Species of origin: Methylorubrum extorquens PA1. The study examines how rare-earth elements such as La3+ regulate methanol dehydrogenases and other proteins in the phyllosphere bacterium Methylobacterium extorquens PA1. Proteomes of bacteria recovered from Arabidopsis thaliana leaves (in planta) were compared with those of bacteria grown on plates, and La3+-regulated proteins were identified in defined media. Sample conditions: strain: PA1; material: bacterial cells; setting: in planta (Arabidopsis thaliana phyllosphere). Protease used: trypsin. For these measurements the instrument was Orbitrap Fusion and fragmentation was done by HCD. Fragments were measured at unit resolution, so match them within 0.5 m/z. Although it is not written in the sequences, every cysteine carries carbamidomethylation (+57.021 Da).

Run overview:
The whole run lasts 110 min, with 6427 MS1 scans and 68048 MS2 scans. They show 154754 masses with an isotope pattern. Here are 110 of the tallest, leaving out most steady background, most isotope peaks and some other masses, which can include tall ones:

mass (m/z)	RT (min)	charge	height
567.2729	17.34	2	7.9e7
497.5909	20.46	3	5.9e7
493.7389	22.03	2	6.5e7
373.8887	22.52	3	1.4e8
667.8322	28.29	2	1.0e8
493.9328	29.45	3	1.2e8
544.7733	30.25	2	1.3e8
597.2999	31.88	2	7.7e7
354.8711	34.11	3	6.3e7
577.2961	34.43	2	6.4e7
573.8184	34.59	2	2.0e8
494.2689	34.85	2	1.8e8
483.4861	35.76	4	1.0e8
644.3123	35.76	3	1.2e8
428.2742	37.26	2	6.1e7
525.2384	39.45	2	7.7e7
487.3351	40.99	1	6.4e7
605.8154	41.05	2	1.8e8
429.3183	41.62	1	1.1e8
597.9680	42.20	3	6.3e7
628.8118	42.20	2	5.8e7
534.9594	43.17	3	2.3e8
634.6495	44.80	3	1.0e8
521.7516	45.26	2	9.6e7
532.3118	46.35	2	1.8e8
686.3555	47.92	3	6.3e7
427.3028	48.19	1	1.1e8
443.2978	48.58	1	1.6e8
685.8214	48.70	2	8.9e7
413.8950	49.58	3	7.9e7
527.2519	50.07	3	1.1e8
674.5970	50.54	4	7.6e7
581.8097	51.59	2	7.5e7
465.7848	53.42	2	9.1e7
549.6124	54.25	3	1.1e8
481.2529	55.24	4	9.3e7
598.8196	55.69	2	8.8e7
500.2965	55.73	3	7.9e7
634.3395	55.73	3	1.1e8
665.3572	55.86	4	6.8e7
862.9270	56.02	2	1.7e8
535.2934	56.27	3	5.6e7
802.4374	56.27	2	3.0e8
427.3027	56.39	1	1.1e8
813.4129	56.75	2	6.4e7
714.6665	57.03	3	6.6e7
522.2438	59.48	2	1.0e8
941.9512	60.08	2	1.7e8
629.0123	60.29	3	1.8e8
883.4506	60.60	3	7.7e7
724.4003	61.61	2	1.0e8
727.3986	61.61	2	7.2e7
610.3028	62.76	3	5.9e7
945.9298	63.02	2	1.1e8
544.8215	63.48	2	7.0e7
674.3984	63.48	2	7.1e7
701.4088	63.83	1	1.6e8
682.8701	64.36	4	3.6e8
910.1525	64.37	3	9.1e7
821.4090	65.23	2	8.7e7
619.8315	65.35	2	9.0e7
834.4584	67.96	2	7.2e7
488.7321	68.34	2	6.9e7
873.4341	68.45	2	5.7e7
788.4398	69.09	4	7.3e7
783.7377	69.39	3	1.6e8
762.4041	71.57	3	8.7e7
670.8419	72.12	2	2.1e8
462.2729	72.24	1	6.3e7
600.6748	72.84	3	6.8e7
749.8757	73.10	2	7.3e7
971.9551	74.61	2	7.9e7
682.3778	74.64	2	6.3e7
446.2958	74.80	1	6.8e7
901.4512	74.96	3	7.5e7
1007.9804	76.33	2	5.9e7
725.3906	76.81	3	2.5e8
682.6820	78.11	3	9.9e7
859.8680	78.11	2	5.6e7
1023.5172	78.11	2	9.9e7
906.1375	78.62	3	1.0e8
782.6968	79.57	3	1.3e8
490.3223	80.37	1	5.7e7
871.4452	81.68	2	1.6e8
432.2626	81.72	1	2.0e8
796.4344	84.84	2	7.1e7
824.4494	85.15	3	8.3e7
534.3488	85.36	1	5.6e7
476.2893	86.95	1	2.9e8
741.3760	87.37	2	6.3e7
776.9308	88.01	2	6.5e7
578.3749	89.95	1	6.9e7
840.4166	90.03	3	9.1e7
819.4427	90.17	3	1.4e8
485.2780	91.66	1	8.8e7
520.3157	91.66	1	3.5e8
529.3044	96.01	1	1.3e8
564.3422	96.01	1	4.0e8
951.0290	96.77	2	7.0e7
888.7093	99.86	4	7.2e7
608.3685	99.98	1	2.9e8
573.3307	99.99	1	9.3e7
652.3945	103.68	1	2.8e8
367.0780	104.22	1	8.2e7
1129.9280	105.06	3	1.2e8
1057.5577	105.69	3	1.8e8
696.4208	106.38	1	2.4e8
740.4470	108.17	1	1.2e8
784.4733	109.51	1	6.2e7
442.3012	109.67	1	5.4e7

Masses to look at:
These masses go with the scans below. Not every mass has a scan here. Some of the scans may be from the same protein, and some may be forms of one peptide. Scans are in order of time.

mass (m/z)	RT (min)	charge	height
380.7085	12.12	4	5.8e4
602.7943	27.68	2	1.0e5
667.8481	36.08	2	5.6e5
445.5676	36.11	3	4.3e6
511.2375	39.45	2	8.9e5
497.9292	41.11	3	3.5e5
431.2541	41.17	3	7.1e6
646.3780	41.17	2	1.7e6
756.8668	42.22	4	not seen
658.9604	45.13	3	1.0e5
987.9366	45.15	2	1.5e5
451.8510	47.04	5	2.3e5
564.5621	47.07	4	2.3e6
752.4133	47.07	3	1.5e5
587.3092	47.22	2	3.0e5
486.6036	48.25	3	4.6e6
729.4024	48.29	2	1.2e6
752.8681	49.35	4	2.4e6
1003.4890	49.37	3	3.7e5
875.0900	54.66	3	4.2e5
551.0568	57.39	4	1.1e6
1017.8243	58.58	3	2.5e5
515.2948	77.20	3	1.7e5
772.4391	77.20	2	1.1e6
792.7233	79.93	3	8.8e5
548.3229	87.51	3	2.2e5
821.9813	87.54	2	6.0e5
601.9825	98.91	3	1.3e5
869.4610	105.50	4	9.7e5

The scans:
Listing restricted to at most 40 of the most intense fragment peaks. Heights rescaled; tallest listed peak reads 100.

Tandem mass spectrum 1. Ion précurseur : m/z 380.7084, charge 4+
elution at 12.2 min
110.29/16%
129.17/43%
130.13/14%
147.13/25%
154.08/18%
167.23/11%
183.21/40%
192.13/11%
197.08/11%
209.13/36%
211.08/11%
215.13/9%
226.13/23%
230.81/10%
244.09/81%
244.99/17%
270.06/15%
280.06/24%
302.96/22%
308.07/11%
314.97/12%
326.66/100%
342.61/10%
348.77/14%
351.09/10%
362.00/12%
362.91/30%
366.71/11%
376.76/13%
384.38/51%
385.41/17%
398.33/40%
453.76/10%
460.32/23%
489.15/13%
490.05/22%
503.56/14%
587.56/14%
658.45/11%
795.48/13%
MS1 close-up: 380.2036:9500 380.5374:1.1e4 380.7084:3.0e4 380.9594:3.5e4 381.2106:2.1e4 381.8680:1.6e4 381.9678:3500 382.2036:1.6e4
Rank 1: AHAAHIGHPIVGDPK
Confidence: 0.99
Source protein: Ribosomal large subunit pseudouridine synthase D (KEC54_01135, A0AAX3WHK5, Methylorubrum extorquens)
Identified fragments:
H immonium	110.29
y1-H2O	129.17
y1	147.13
b2	209.13
y2-H2O	226.13
y2	244.09
b3	280.06
b4	351.09
b8²⁺	398.33
y9²⁺	460.32
b10²⁺	503.56
b7	658.45
b8	795.48

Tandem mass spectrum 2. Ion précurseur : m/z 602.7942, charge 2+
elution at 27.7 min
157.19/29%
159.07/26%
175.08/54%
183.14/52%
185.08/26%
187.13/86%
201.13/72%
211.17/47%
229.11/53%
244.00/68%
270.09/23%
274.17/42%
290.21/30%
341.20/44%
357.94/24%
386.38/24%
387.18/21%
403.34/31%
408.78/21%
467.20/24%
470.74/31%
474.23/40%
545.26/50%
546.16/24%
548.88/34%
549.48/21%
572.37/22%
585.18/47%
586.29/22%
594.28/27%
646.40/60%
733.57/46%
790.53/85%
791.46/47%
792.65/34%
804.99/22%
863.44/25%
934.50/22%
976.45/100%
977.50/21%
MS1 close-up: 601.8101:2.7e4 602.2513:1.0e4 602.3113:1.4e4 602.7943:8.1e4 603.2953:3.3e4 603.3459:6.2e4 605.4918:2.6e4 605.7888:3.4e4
Rank 1: EVGEGSTAALDR
Confidence: 0.99
Source protein: Phosphatase PAP2 family protein (KEC54_17920, A0AAX3WAB4, Methylorubrum extorquens)
Identified fragments:
y1-H2O	157.19
y1	175.08
a2	201.13
b2-H2O	211.17
b2	229.11
y2	290.21
y3	403.34
y4	474.23
y5	545.26
y5 isotope	546.16
y6	646.40
y7	733.57
y8	790.53
y8 isotope	791.46
y10	976.45
y10 isotope	977.50

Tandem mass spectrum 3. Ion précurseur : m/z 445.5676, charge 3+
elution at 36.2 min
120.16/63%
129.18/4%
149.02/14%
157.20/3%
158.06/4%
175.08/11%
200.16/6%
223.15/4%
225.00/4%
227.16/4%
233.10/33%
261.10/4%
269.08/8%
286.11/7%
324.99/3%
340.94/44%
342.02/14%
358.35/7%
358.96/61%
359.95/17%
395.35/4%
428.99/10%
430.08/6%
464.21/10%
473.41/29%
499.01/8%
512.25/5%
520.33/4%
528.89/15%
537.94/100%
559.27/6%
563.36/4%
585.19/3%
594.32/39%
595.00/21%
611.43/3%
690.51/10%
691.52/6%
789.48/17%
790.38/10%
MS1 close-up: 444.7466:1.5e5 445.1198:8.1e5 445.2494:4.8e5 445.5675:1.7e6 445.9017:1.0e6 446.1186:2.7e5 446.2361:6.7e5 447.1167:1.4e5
Rank 1: FIERPEVGTMR
Confidence: 0.99
Source protein: Photosystem reaction center subunit H (BK022_23805, A0A1S1P0L6, Methylorubrum extorquens)
Identified fragments:
F immonium	120.16
y1-NH3	158.06
y1	175.08
a2	233.10
b2	261.10
y9³⁺	358.96
y7²⁺	395.35
y4	464.21
y8²⁺	473.41
y9-H2O²⁺	528.89
y9²⁺	537.94
y5	563.36
y10²⁺	594.32
y7	789.48
y7 isotope	790.38

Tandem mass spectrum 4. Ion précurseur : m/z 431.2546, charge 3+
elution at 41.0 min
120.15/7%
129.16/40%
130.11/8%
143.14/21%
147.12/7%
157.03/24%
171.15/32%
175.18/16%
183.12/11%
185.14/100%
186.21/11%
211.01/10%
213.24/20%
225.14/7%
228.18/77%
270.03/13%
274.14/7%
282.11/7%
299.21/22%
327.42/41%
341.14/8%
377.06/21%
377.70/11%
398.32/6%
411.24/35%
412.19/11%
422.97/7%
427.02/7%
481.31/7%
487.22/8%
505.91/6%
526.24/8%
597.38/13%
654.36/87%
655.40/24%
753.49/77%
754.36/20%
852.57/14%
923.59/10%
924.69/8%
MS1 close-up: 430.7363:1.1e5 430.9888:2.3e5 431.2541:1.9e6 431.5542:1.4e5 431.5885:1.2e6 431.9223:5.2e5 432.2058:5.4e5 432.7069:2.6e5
Rank 1: VIGVAVVGADHVR
Confidence: 0.99
Source protein: Photosystem reaction center subunit H (BK022_23805, A0A1S1P0L6, Methylorubrum extorquens)
Identified fragments:
y1	175.18
a2	185.14
b2	213.24
y2	274.14
y5²⁺	299.21
y6²⁺	327.42
y12³⁺	398.32
y3	411.24
y3 isotope	412.19
y8²⁺	427.02
y4	526.24
y5	597.38
y6	654.36
y6 isotope	655.40
y7	753.49
y7 isotope	754.36
y8	852.57
y9	923.59

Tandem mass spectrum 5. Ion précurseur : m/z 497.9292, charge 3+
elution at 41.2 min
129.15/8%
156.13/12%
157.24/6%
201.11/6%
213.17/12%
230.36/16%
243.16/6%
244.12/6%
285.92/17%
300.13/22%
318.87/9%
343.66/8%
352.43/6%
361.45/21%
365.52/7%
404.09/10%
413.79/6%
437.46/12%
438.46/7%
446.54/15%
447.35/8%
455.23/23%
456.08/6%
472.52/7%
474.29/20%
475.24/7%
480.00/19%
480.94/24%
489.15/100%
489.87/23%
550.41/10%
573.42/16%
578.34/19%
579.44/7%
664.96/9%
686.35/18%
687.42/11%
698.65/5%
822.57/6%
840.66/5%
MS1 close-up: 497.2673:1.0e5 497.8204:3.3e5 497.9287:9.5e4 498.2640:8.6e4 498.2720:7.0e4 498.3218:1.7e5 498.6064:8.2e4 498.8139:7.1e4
Rank 1: RPGPGLPMPDTTPR
Confidence: 0.65
Next best: none of these - 0.35
Source protein: Sugar phosphate isomerase/epimerase (KEC54_15115, A0AAX3WA49, Methylorubrum extorquens), if the peptide is right
Identified fragments:
a1	129.15
b3²⁺	156.13
y6²⁺	343.66
b8²⁺	404.09
y4	474.29
y4 isotope	475.24
a6	550.41
b6	578.34
b6 isotope	579.44
y6	686.35

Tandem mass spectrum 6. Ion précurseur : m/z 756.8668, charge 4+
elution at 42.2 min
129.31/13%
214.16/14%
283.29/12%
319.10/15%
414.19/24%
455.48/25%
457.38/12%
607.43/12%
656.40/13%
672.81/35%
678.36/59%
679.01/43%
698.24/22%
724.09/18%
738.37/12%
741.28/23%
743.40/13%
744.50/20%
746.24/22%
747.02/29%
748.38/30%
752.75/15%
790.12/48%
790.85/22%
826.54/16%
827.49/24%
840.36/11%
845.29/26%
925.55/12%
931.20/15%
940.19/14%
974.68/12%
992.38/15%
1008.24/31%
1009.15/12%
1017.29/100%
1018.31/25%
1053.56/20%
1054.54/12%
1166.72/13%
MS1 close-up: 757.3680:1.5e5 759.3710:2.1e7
Rank 1: AADKASAETM[Oxidation]PGSNVSPEVLGAVQNQHSGR
Confidence: 0.90
Source protein: Photosystem reaction center subunit H (BK022_23805, A0A1S1P0L6, Methylorubrum extorquens)
Identified fragments:
y2-H2O	214.16
y3	319.10
b5	457.38
y20³⁺	678.36
y6	698.24
b15²⁺	724.09
b8	744.50
y15²⁺	790.12
y7	826.54
b9	845.29
y8	925.55
y18²⁺	940.19
b10	992.38
y20-H2O²⁺	1008.24
y20²⁺	1017.29
y10	1053.56
y10 isotope	1054.54
y11	1166.72

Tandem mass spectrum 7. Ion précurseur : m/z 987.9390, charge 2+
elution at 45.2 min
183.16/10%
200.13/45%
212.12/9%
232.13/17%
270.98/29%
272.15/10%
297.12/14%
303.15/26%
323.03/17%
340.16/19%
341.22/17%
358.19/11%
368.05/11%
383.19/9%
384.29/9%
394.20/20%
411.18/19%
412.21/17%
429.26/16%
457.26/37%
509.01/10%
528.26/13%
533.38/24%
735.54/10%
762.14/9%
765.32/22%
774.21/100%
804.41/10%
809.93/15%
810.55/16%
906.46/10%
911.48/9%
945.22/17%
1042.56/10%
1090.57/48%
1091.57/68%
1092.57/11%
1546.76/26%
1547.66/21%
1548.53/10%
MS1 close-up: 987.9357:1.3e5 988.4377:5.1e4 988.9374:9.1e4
Rank 1: AQASAPEDDPSGNAMMVAGR
Confidence: 0.99
Source protein: Uncharacterized protein (TK0001_3365, A0A2N9ARG0, Methylorubrum extorquens)
Identified fragments:
b2-NH3	183.16
b2	200.13
y2	232.13
b3	270.98
y3	303.15
b4-H2O	340.16
b4	358.19
b5-H2O	411.18
b5	429.26
y5	533.38
y7	735.54
y15²⁺	774.21
y9	906.46
y11	1090.57
y15	1546.76
y15 isotope	1547.66

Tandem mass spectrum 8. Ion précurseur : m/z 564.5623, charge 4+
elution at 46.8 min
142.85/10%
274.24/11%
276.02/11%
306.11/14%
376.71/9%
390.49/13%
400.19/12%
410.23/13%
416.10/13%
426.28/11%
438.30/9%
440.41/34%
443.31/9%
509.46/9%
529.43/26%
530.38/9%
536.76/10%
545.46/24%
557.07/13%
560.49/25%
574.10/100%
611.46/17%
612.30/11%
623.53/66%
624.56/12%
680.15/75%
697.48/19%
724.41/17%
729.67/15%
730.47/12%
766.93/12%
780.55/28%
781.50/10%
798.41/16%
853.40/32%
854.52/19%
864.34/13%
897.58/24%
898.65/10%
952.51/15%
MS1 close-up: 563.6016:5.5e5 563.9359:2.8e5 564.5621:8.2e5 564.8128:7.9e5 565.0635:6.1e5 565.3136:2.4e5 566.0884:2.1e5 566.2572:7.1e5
Rank 1: RPSSTPATVLVGHDLIHAEVR
Confidence: 0.99
Source protein: Photosystem reaction center subunit H (BK022_23805, A0A1S1P0L6, Methylorubrum extorquens)
Identified fragments:
y2	274.24
b4-H2O or y11-H2O³⁺	410.23
y11³⁺	416.10
b5	529.43
b5 isotope	530.38
y9²⁺	545.46
p-H2O⁴⁺	560.49
y10²⁺	574.10
y5	611.46
y11²⁺	623.53
y12²⁺	680.15
b7	697.48
y6	724.41
y13²⁺	729.67
b8	798.41
y16²⁺	864.34
b9	897.58
b9 isotope	898.65
y8	952.51

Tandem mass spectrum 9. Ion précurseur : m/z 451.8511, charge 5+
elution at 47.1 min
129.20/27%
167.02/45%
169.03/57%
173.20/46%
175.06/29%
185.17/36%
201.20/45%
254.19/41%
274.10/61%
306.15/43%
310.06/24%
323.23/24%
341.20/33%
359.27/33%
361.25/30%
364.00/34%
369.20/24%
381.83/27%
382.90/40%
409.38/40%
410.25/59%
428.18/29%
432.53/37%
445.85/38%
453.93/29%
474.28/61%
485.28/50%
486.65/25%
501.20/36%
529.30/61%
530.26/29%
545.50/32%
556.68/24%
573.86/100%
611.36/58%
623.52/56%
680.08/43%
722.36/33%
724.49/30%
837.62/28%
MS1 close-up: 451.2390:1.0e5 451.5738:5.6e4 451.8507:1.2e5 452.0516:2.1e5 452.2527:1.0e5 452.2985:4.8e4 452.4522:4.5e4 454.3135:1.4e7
The same neutral mass as scan 8, in a different charge state and at about the same time. Shared peaks include scan 8's b5, y2, y5, y6, y9²⁺, y10²⁺, y11²⁺ and y12²⁺.
Rank 1: RPSSTPATVLVGHDLIHAEVR
Confidence: 0.99
Source protein: Photosystem reaction center subunit H (BK022_23805, A0A1S1P0L6, Methylorubrum extorquens)
Identified fragments:
a1	129.20
y1	175.06
b2	254.19
y2	274.10
b3-H2O	323.23
b3	341.20
y10³⁺	382.90
b4	428.18
y12³⁺	453.93
y4	474.28
y13³⁺	486.65
b5	529.30
y9²⁺	545.50
y10²⁺	573.86
y5	611.36
y11²⁺	623.52
y12²⁺	680.08
y6	724.49
y7	837.62

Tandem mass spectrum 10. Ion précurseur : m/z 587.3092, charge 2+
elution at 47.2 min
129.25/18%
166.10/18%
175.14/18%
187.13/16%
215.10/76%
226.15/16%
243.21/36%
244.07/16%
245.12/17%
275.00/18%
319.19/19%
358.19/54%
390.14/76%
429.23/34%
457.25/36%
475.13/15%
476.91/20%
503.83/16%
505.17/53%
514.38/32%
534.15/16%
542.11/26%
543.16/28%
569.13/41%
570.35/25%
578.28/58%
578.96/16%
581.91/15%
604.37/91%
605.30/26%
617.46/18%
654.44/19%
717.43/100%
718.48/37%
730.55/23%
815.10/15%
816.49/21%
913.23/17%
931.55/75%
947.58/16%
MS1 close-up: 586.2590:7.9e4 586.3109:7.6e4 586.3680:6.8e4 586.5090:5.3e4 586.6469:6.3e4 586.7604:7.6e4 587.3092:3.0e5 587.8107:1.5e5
Rank 1: IEDVLVDGTGR
Confidence: 0.99
Source protein: Photosystem reaction center subunit H (BK022_23805, A0A1S1P0L6, Methylorubrum extorquens)
Identified fragments:
y1	175.14
a2	215.10
b2-NH3	226.15
b2	243.21
b3	358.19
y4	390.14
a4	429.23
b4	457.25
y5	505.17
b5	570.35
p-H2O²⁺	578.28
y6	604.37
y6 isotope	605.30
y7	717.43
y7 isotope	718.48
y8	816.49
y9	931.55

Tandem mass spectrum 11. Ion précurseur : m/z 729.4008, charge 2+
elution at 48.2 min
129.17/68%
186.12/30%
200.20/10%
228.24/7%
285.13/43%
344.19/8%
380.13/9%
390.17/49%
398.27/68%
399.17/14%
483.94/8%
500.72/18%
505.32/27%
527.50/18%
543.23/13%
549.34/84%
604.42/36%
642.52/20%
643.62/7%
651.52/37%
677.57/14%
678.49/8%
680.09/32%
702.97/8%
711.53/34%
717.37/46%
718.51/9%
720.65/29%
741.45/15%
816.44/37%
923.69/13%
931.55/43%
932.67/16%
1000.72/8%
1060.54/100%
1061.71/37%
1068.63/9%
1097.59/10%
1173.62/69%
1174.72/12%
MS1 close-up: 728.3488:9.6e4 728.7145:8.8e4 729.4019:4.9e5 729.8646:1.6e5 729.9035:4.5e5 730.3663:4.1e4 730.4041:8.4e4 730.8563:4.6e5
Compared with scan 10, this peptide measures about 284.18 Da heavier. Recurring here: that scan's y4, y5, y6, y7, y8 and y9. Shifted by that mass: that scan's b2 to 527.50 (b5 here), b4 to 741.45 (b7 here).
Rank 1: VGKIEDVLVDGTGR
Confidence: 0.99
Source protein: Photosystem reaction center subunit H (BK022_23805, A0A1S1P0L6, Methylorubrum extorquens)
Identified fragments:
a2	129.17
b3	285.13
b4-H2O	380.13
y4	390.17
b4	398.27
b4 isotope	399.17
y5	505.32
b5	527.50
y6	604.42
y12²⁺	651.52
y13²⁺	680.09
y7	717.37
y7 isotope	718.51
p-H2O²⁺	720.65
b7	741.45
y8	816.44
y9	931.55
y9 isotope	932.67
y10	1060.54
y10 isotope	1061.71
b10	1068.63
a11	1097.59
y11	1173.62
y11 isotope	1174.72

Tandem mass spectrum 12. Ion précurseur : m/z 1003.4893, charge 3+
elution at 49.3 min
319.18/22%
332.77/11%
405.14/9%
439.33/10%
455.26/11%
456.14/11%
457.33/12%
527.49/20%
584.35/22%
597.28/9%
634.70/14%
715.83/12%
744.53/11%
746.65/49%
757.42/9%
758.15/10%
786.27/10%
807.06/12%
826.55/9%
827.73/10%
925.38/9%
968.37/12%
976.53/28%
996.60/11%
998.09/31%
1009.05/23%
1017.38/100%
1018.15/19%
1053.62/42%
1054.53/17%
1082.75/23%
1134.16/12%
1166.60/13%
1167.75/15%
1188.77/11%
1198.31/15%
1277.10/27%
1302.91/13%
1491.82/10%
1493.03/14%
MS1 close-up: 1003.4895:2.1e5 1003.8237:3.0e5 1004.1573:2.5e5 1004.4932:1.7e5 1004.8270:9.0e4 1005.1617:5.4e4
Compared with scan 6, this peptide measures about 15.99 Da lighter. Shared peaks include scan 6's b5, b8, y3, y7, y8, y10, y11 and y20²⁺. Shifted by that mass, divided by the ion's charge: that scan's b10 to 976.53, b15²⁺ to 715.83.
Rank 1: AADKASAETMPGSNVSPEVLGAVQNQHSGR
Confidence: 0.99
Source protein: Photosystem reaction center subunit H (BK022_23805, A0A1S1P0L6, Methylorubrum extorquens)
Identified fragments:
y3	319.18
b5-H2O	439.33
y4	456.14
b5	457.33
y5	584.35
b7-H2O	597.28
b15²⁺	715.83
b8	744.53
y14²⁺	746.65
y7	826.55
y8	925.38
y19²⁺	968.37
b10	976.53
y9	996.60
y20²⁺	1017.38
y10	1053.62
y10 isotope	1054.53
y21²⁺	1082.75
y11	1166.60
y23-H2O²⁺	1188.77
b26²⁺ or y25²⁺	1277.10
y14	1491.82

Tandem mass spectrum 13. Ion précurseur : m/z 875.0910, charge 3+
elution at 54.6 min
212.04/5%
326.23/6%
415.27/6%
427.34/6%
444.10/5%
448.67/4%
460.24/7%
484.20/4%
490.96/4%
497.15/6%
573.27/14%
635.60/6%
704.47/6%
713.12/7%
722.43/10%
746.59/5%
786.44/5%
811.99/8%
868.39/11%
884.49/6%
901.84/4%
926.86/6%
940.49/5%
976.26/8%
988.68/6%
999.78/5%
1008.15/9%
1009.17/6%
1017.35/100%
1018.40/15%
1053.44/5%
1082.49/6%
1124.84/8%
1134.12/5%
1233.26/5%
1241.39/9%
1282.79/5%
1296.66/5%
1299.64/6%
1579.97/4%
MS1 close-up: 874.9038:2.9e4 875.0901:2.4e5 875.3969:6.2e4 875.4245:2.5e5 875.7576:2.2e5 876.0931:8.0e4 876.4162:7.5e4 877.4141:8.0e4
Against scan 12, this peptide measures about 385.19 Da lighter. Shared peaks include that scan's y10, y14²⁺, y20²⁺ and y21²⁺.
Rank 1: ASAETMPGSNVSPEVLGAVQNQHSGR
Confidence: 0.60
Next best: none of these - 0.40
Source protein: Photosystem reaction center subunit H (BK022_23805, A0A1S1P0L6, Methylorubrum extorquens), if the peptide is right
Identified fragments:
b3-H2O	212.04
b5	460.24
b6-H2O	573.27
y21³⁺	722.43
y14²⁺	746.59
y20-H2O²⁺	1008.15
y20²⁺	1017.35
y10	1053.44
y21²⁺	1082.49
y24²⁺	1233.26

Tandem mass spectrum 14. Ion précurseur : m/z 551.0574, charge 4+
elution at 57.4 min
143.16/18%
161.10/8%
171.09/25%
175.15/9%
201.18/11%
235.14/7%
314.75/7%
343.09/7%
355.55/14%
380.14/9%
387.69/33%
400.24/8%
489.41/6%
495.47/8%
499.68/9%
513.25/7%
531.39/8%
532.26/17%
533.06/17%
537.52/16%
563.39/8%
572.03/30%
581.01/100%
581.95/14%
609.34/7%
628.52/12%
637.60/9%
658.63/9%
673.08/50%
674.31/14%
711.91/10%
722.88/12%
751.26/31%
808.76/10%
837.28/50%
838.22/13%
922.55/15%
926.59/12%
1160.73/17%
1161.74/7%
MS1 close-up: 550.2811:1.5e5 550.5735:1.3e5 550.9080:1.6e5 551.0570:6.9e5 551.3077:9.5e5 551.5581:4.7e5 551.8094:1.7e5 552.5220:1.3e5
Rank 1: LGSTGIGDGVAIPHGKLPQLDR
Confidence: 0.99
Source protein: PTS IIA-like nitrogen regulatory protein PtsN (ptsN, A0A1P8QU14, Methylorubrum extorquens)
Identified fragments:
a2	143.16
b2	171.09
y1	175.15
y5²⁺	314.75
y4-H2O	513.25
y4	531.39
y9²⁺	532.26
y10²⁺	581.01
y5 or y11-H2O²⁺	628.52
y11²⁺	637.60
y12²⁺	673.08
y13²⁺ or b16-NH3²⁺	722.88
y14²⁺	751.26
y15²⁺	808.76
y16²⁺	837.28
y8	926.59
y10	1160.73
y10 isotope	1161.74

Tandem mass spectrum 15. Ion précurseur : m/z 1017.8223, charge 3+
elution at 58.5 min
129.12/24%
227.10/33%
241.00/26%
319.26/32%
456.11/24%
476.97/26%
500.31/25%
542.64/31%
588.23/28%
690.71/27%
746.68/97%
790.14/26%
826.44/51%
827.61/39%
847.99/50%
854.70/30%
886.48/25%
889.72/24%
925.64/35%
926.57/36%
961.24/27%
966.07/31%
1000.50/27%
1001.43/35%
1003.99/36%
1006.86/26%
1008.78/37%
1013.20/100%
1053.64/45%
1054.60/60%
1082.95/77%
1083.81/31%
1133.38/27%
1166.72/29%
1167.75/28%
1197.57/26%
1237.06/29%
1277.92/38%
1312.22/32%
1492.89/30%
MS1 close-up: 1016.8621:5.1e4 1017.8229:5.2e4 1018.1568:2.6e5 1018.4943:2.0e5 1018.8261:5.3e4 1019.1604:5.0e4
Rank 1: no reliable match

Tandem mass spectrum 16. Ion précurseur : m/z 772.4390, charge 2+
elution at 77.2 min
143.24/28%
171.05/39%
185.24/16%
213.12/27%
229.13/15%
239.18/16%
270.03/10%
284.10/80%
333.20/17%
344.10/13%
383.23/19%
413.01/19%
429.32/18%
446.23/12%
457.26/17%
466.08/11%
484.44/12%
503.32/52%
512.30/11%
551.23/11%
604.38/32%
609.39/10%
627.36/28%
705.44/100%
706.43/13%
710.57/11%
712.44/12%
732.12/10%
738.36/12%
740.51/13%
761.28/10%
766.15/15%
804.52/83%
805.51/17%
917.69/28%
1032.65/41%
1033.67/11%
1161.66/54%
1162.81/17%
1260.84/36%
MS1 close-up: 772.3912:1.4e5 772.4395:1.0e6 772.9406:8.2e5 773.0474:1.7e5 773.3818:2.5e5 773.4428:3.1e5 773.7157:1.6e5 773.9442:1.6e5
Rank 1: AVIVEDIVTTGLSAR
Confidence: 0.99
Source protein: Orotate phosphoribosyltransferase (pyrE, A9VYY9, Methylorubrum extorquens)
Identified fragments:
a2	143.24
b2	171.05
y2-NH3	229.13
b3	284.10
y3	333.20
b4	383.23
y4-NH3	429.32
y4	446.23
a5	484.44
y5	503.32
b5	512.30
y6	604.38
b6-H2O	609.39
b6	627.36
y7	705.44
y7 isotope	706.43
a7	712.44
b7	740.51
y8	804.52
y8 isotope	805.51
y9	917.69
y10	1032.65
y10 isotope	1033.67
y11	1161.66
y11 isotope	1162.81
y12	1260.84

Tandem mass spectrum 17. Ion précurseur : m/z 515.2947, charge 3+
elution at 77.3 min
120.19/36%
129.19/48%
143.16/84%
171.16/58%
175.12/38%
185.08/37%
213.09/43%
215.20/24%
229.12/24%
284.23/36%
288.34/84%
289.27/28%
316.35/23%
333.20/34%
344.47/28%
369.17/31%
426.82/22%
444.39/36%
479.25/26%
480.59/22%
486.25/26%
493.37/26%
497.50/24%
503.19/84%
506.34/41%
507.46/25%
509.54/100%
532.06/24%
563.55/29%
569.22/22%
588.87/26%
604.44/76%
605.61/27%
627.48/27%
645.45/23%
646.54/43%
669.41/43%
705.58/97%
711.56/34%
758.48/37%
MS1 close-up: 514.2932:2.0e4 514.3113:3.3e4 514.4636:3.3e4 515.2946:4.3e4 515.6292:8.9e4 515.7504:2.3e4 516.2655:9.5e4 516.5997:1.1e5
Same neutral mass as scan 16, at another charge and at about the same time. Recurring here: scan 16's b2, b3, b6, y3, y5 and y6.
Rank 1: AVIVEDIVTTGLSAR
Confidence: 0.99
Source protein: Orotate phosphoribosyltransferase (pyrE, A9VYY9, Methylorubrum extorquens)
Identified fragments:
a2	143.16
b2	171.16
y1	175.12
y2-NH3	229.12
b3	284.23
y3	333.20
y7-H2O²⁺	344.47
y5-NH3	486.25
y5	503.19
p-H2O³⁺	509.54
y6	604.44
y6 isotope	605.61
b6	627.48

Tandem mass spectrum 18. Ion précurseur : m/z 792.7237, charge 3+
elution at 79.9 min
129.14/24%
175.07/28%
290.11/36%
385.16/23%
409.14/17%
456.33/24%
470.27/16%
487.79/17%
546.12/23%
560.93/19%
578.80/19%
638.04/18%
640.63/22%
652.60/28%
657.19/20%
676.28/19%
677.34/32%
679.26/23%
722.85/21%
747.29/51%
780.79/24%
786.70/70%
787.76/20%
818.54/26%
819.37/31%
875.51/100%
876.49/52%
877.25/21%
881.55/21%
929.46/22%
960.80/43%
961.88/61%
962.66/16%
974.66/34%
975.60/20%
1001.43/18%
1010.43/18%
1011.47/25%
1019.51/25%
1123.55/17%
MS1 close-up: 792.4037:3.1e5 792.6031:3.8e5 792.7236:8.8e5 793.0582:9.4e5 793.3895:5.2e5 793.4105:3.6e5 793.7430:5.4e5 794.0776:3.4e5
Rank 1: ECLASLKDEAGEVVGAACLIDR
Confidence: 0.90
Source protein: Orotate phosphoribosyltransferase (pyrE, A9VYY9, Methylorubrum extorquens)
Identified fragments:
y1	175.07
y2 or b2	290.11
b3-H2O or y3-H2O	385.16
b4-H2O	456.33
y9²⁺	487.79
b11-H2O²⁺	578.80
b12²⁺	652.60
y5	676.28
y6	747.29
p-H2O³⁺	786.70
y7	818.54
y8	875.51
y8 isotope	876.49
y9	974.66
y9 isotope	975.60

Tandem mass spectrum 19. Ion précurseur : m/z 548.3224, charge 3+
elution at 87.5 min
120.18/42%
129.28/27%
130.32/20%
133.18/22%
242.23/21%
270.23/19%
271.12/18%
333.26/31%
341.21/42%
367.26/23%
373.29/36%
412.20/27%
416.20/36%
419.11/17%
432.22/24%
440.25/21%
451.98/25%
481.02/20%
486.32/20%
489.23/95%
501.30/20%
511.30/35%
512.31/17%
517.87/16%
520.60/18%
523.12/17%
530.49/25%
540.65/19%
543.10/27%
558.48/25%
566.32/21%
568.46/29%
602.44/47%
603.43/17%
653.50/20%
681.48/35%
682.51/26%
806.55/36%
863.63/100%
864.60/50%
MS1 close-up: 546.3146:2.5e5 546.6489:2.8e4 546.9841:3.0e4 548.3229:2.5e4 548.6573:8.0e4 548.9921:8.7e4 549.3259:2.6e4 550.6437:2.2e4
Rank 1: IQAVVIGVGGFLGVGEK
Confidence: 0.99
Source protein: Photosystem reaction center subunit H (BK022_23805, A0A1S1P0L6, Methylorubrum extorquens)
Identified fragments:
F immonium	120.18
b2	242.23
y3	333.26
b4	412.20
y4	432.22
y5	489.23
b5	511.30
y6	602.44
y6 isotope	603.43
a7	653.50
b7	681.48
y8	806.55
y9	863.63
y9 isotope	864.60

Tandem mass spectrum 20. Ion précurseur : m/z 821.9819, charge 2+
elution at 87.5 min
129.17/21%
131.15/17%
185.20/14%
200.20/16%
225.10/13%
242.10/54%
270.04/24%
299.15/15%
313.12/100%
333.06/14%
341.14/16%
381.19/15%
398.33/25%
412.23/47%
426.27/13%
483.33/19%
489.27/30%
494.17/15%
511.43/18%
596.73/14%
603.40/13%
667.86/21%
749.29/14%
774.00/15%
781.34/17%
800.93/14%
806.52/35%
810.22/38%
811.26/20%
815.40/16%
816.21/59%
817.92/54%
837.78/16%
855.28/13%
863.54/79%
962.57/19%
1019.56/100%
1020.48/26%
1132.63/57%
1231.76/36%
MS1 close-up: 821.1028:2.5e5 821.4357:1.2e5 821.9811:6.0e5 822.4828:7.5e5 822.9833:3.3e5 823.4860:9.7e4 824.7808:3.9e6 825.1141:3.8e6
The same neutral mass as scan 19, in a different charge state and at about the same time. Recurring here: scan 19's b2, b4, b5, y3, y5, y8 and y9.
Rank 1: IQAVVIGVGGFLGVGEK
Confidence: 0.99
Source protein: Photosystem reaction center subunit H (BK022_23805, A0A1S1P0L6, Methylorubrum extorquens)
Identified fragments:
y1-H2O	129.17
b2-NH3	225.10
b2	242.10
b3	313.12
y3	333.06
b4	412.23
a5	483.33
y5	489.27
b5-NH3	494.17
b5	511.43
y7	749.29
y8	806.52
b9	837.78
y9	863.54
y10	962.57
y11	1019.56
y11 isotope	1020.48
y12	1132.63
y13	1231.76

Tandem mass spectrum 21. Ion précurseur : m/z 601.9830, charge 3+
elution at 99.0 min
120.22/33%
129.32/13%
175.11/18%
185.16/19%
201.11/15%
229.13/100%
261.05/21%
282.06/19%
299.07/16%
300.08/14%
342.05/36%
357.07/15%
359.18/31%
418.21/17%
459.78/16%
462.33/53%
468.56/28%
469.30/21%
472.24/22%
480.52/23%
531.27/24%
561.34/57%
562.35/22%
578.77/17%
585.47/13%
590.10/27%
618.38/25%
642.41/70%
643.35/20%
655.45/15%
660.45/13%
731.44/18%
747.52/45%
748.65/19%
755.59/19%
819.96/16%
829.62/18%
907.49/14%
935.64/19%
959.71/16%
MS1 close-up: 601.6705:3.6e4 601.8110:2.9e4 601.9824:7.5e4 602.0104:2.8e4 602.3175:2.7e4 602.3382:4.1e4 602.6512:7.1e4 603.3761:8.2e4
Rank 1: PMLEFLNPDSVVSSLR
Confidence: 0.99
Source protein: PTS IIA-like nitrogen regulatory protein PtsN (ptsN, A0A1P8QU14, Methylorubrum extorquens)
Identified fragments:
F immonium	120.22
y1	175.11
a2	201.11
b2	229.13
y4	462.33
y9²⁺	480.52
y5	561.34
y5 isotope	562.35
b5	618.38
y6-H2O	642.41
y6-H2O isotope	643.35
y6	660.45
b6	731.44
y7	747.52
y7 isotope	748.65
y9	959.71

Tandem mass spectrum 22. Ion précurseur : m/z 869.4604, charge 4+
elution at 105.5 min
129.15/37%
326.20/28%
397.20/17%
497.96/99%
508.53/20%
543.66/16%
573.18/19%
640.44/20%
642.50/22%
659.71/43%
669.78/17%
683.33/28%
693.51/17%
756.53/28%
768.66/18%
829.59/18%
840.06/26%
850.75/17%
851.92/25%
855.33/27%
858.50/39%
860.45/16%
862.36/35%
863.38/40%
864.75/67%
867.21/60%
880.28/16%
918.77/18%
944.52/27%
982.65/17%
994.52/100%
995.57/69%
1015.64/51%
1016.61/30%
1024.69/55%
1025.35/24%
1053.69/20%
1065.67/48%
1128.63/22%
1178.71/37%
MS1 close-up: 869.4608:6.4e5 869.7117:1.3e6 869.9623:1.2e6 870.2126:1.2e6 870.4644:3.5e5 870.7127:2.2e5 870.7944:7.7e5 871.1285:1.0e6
Rank 1: LEKPVDFDALDGQPIDVAFLLLAPEGAGADHLK
Confidence: 0.90
Source protein: PTS IIA-like nitrogen regulatory protein PtsN (ptsN, A0A1P8QU14, Methylorubrum extorquens)
Identified fragments:
y1-H2O	129.15
y3	397.20
y10²⁺	497.96
b9²⁺	508.53
y6	640.44
y20³⁺	683.33
y7-H2O	693.51
y8	768.66
b7	829.59
b8	944.52
y10	994.52
y10 isotope	995.57
b9	1015.64
b9 isotope	1016.61
y11	1065.67
b10	1128.63
y12	1178.71

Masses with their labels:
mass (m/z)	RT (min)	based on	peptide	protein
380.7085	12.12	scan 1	AHAAHIGHPIVGDPK	Ribosomal large subunit pseudouridine synthase D (A0AAX3WHK5)
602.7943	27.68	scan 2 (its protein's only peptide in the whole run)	EVGEGSTAALDR	Phosphatase PAP2 family protein (A0AAX3WAB4) (rests on one peptide)
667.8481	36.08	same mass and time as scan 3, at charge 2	FIERPEVGTMR	Photosystem reaction center subunit H (A0A1S1P0L6)
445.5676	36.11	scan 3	FIERPEVGTMR	Photosystem reaction center subunit H (A0A1S1P0L6)
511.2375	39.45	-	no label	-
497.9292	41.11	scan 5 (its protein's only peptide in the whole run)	RPGPGLPMPDTTPR (uncertain)	Sugar phosphate isomerase/epimerase (A0AAX3WA49), if the peptide is right (rests on one peptide)
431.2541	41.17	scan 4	VIGVAVVGADHVR	Photosystem reaction center subunit H (A0A1S1P0L6)
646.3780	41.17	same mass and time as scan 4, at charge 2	VIGVAVVGADHVR	Photosystem reaction center subunit H (A0A1S1P0L6)
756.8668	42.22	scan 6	AADKASAETM[Oxidation]PGSNVSPEVLGAVQNQHSGR	Photosystem reaction center subunit H (A0A1S1P0L6)
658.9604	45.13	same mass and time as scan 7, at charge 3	AQASAPEDDPSGNAMMVAGR	Uncharacterized protein (A0A2N9ARG0)
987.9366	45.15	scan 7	AQASAPEDDPSGNAMMVAGR	Uncharacterized protein (A0A2N9ARG0)
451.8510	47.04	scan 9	RPSSTPATVLVGHDLIHAEVR	Photosystem reaction center subunit H (A0A1S1P0L6)
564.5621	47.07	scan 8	RPSSTPATVLVGHDLIHAEVR	Photosystem reaction center subunit H (A0A1S1P0L6)
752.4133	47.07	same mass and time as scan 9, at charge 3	RPSSTPATVLVGHDLIHAEVR	Photosystem reaction center subunit H (A0A1S1P0L6)
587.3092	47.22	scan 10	IEDVLVDGTGR	Photosystem reaction center subunit H (A0A1S1P0L6)
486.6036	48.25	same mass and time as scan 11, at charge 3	VGKIEDVLVDGTGR	Photosystem reaction center subunit H (A0A1S1P0L6)
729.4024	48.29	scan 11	VGKIEDVLVDGTGR	Photosystem reaction center subunit H (A0A1S1P0L6)
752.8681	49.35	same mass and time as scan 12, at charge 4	AADKASAETMPGSNVSPEVLGAVQNQHSGR	Photosystem reaction center subunit H (A0A1S1P0L6)
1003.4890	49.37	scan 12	AADKASAETMPGSNVSPEVLGAVQNQHSGR	Photosystem reaction center subunit H (A0A1S1P0L6)
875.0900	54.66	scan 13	ASAETMPGSNVSPEVLGAVQNQHSGR (uncertain)	Photosystem reaction center subunit H (A0A1S1P0L6), if the peptide is right
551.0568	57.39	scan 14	LGSTGIGDGVAIPHGKLPQLDR	ptsN
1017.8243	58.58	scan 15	no label	-
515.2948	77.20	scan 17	AVIVEDIVTTGLSAR	pyrE
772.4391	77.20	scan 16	AVIVEDIVTTGLSAR	pyrE
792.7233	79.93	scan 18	ECLASLKDEAGEVVGAACLIDR	pyrE
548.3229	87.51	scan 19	IQAVVIGVGGFLGVGEK	Photosystem reaction center subunit H (A0A1S1P0L6)
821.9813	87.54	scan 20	IQAVVIGVGGFLGVGEK	Photosystem reaction center subunit H (A0A1S1P0L6)
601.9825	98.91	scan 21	PMLEFLNPDSVVSSLR	ptsN
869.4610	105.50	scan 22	LEKPVDFDALDGQPIDVAFLLLAPEGAGADHLK	ptsN

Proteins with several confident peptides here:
- Scans 3, 4, 6, 8, 9, 10, 11, 12, 19 and 20: 7 peptides of Photosystem reaction center subunit H (BK022_23805, A0A1S1P0L6, Methylorubrum extorquens). These scans cover residues 41-51, 55-98, 134-163 and 175-195 of its 214 residues. Scan 13 may belong here too.
- Scans 14, 21 and 22: 3 peptides of PTS IIA-like nitrogen regulatory protein PtsN (ptsN, A0A1P8QU14, Methylorubrum extorquens). These scans cover residues 2-17, 54-75 and 83-115 of its 155 residues.
- Scans 16, 17 and 18: 2 peptides of Orotate phosphoribosyltransferase (pyrE, A9VYY9, Methylorubrum extorquens). These scans cover residues 113-149 of its 196 residues.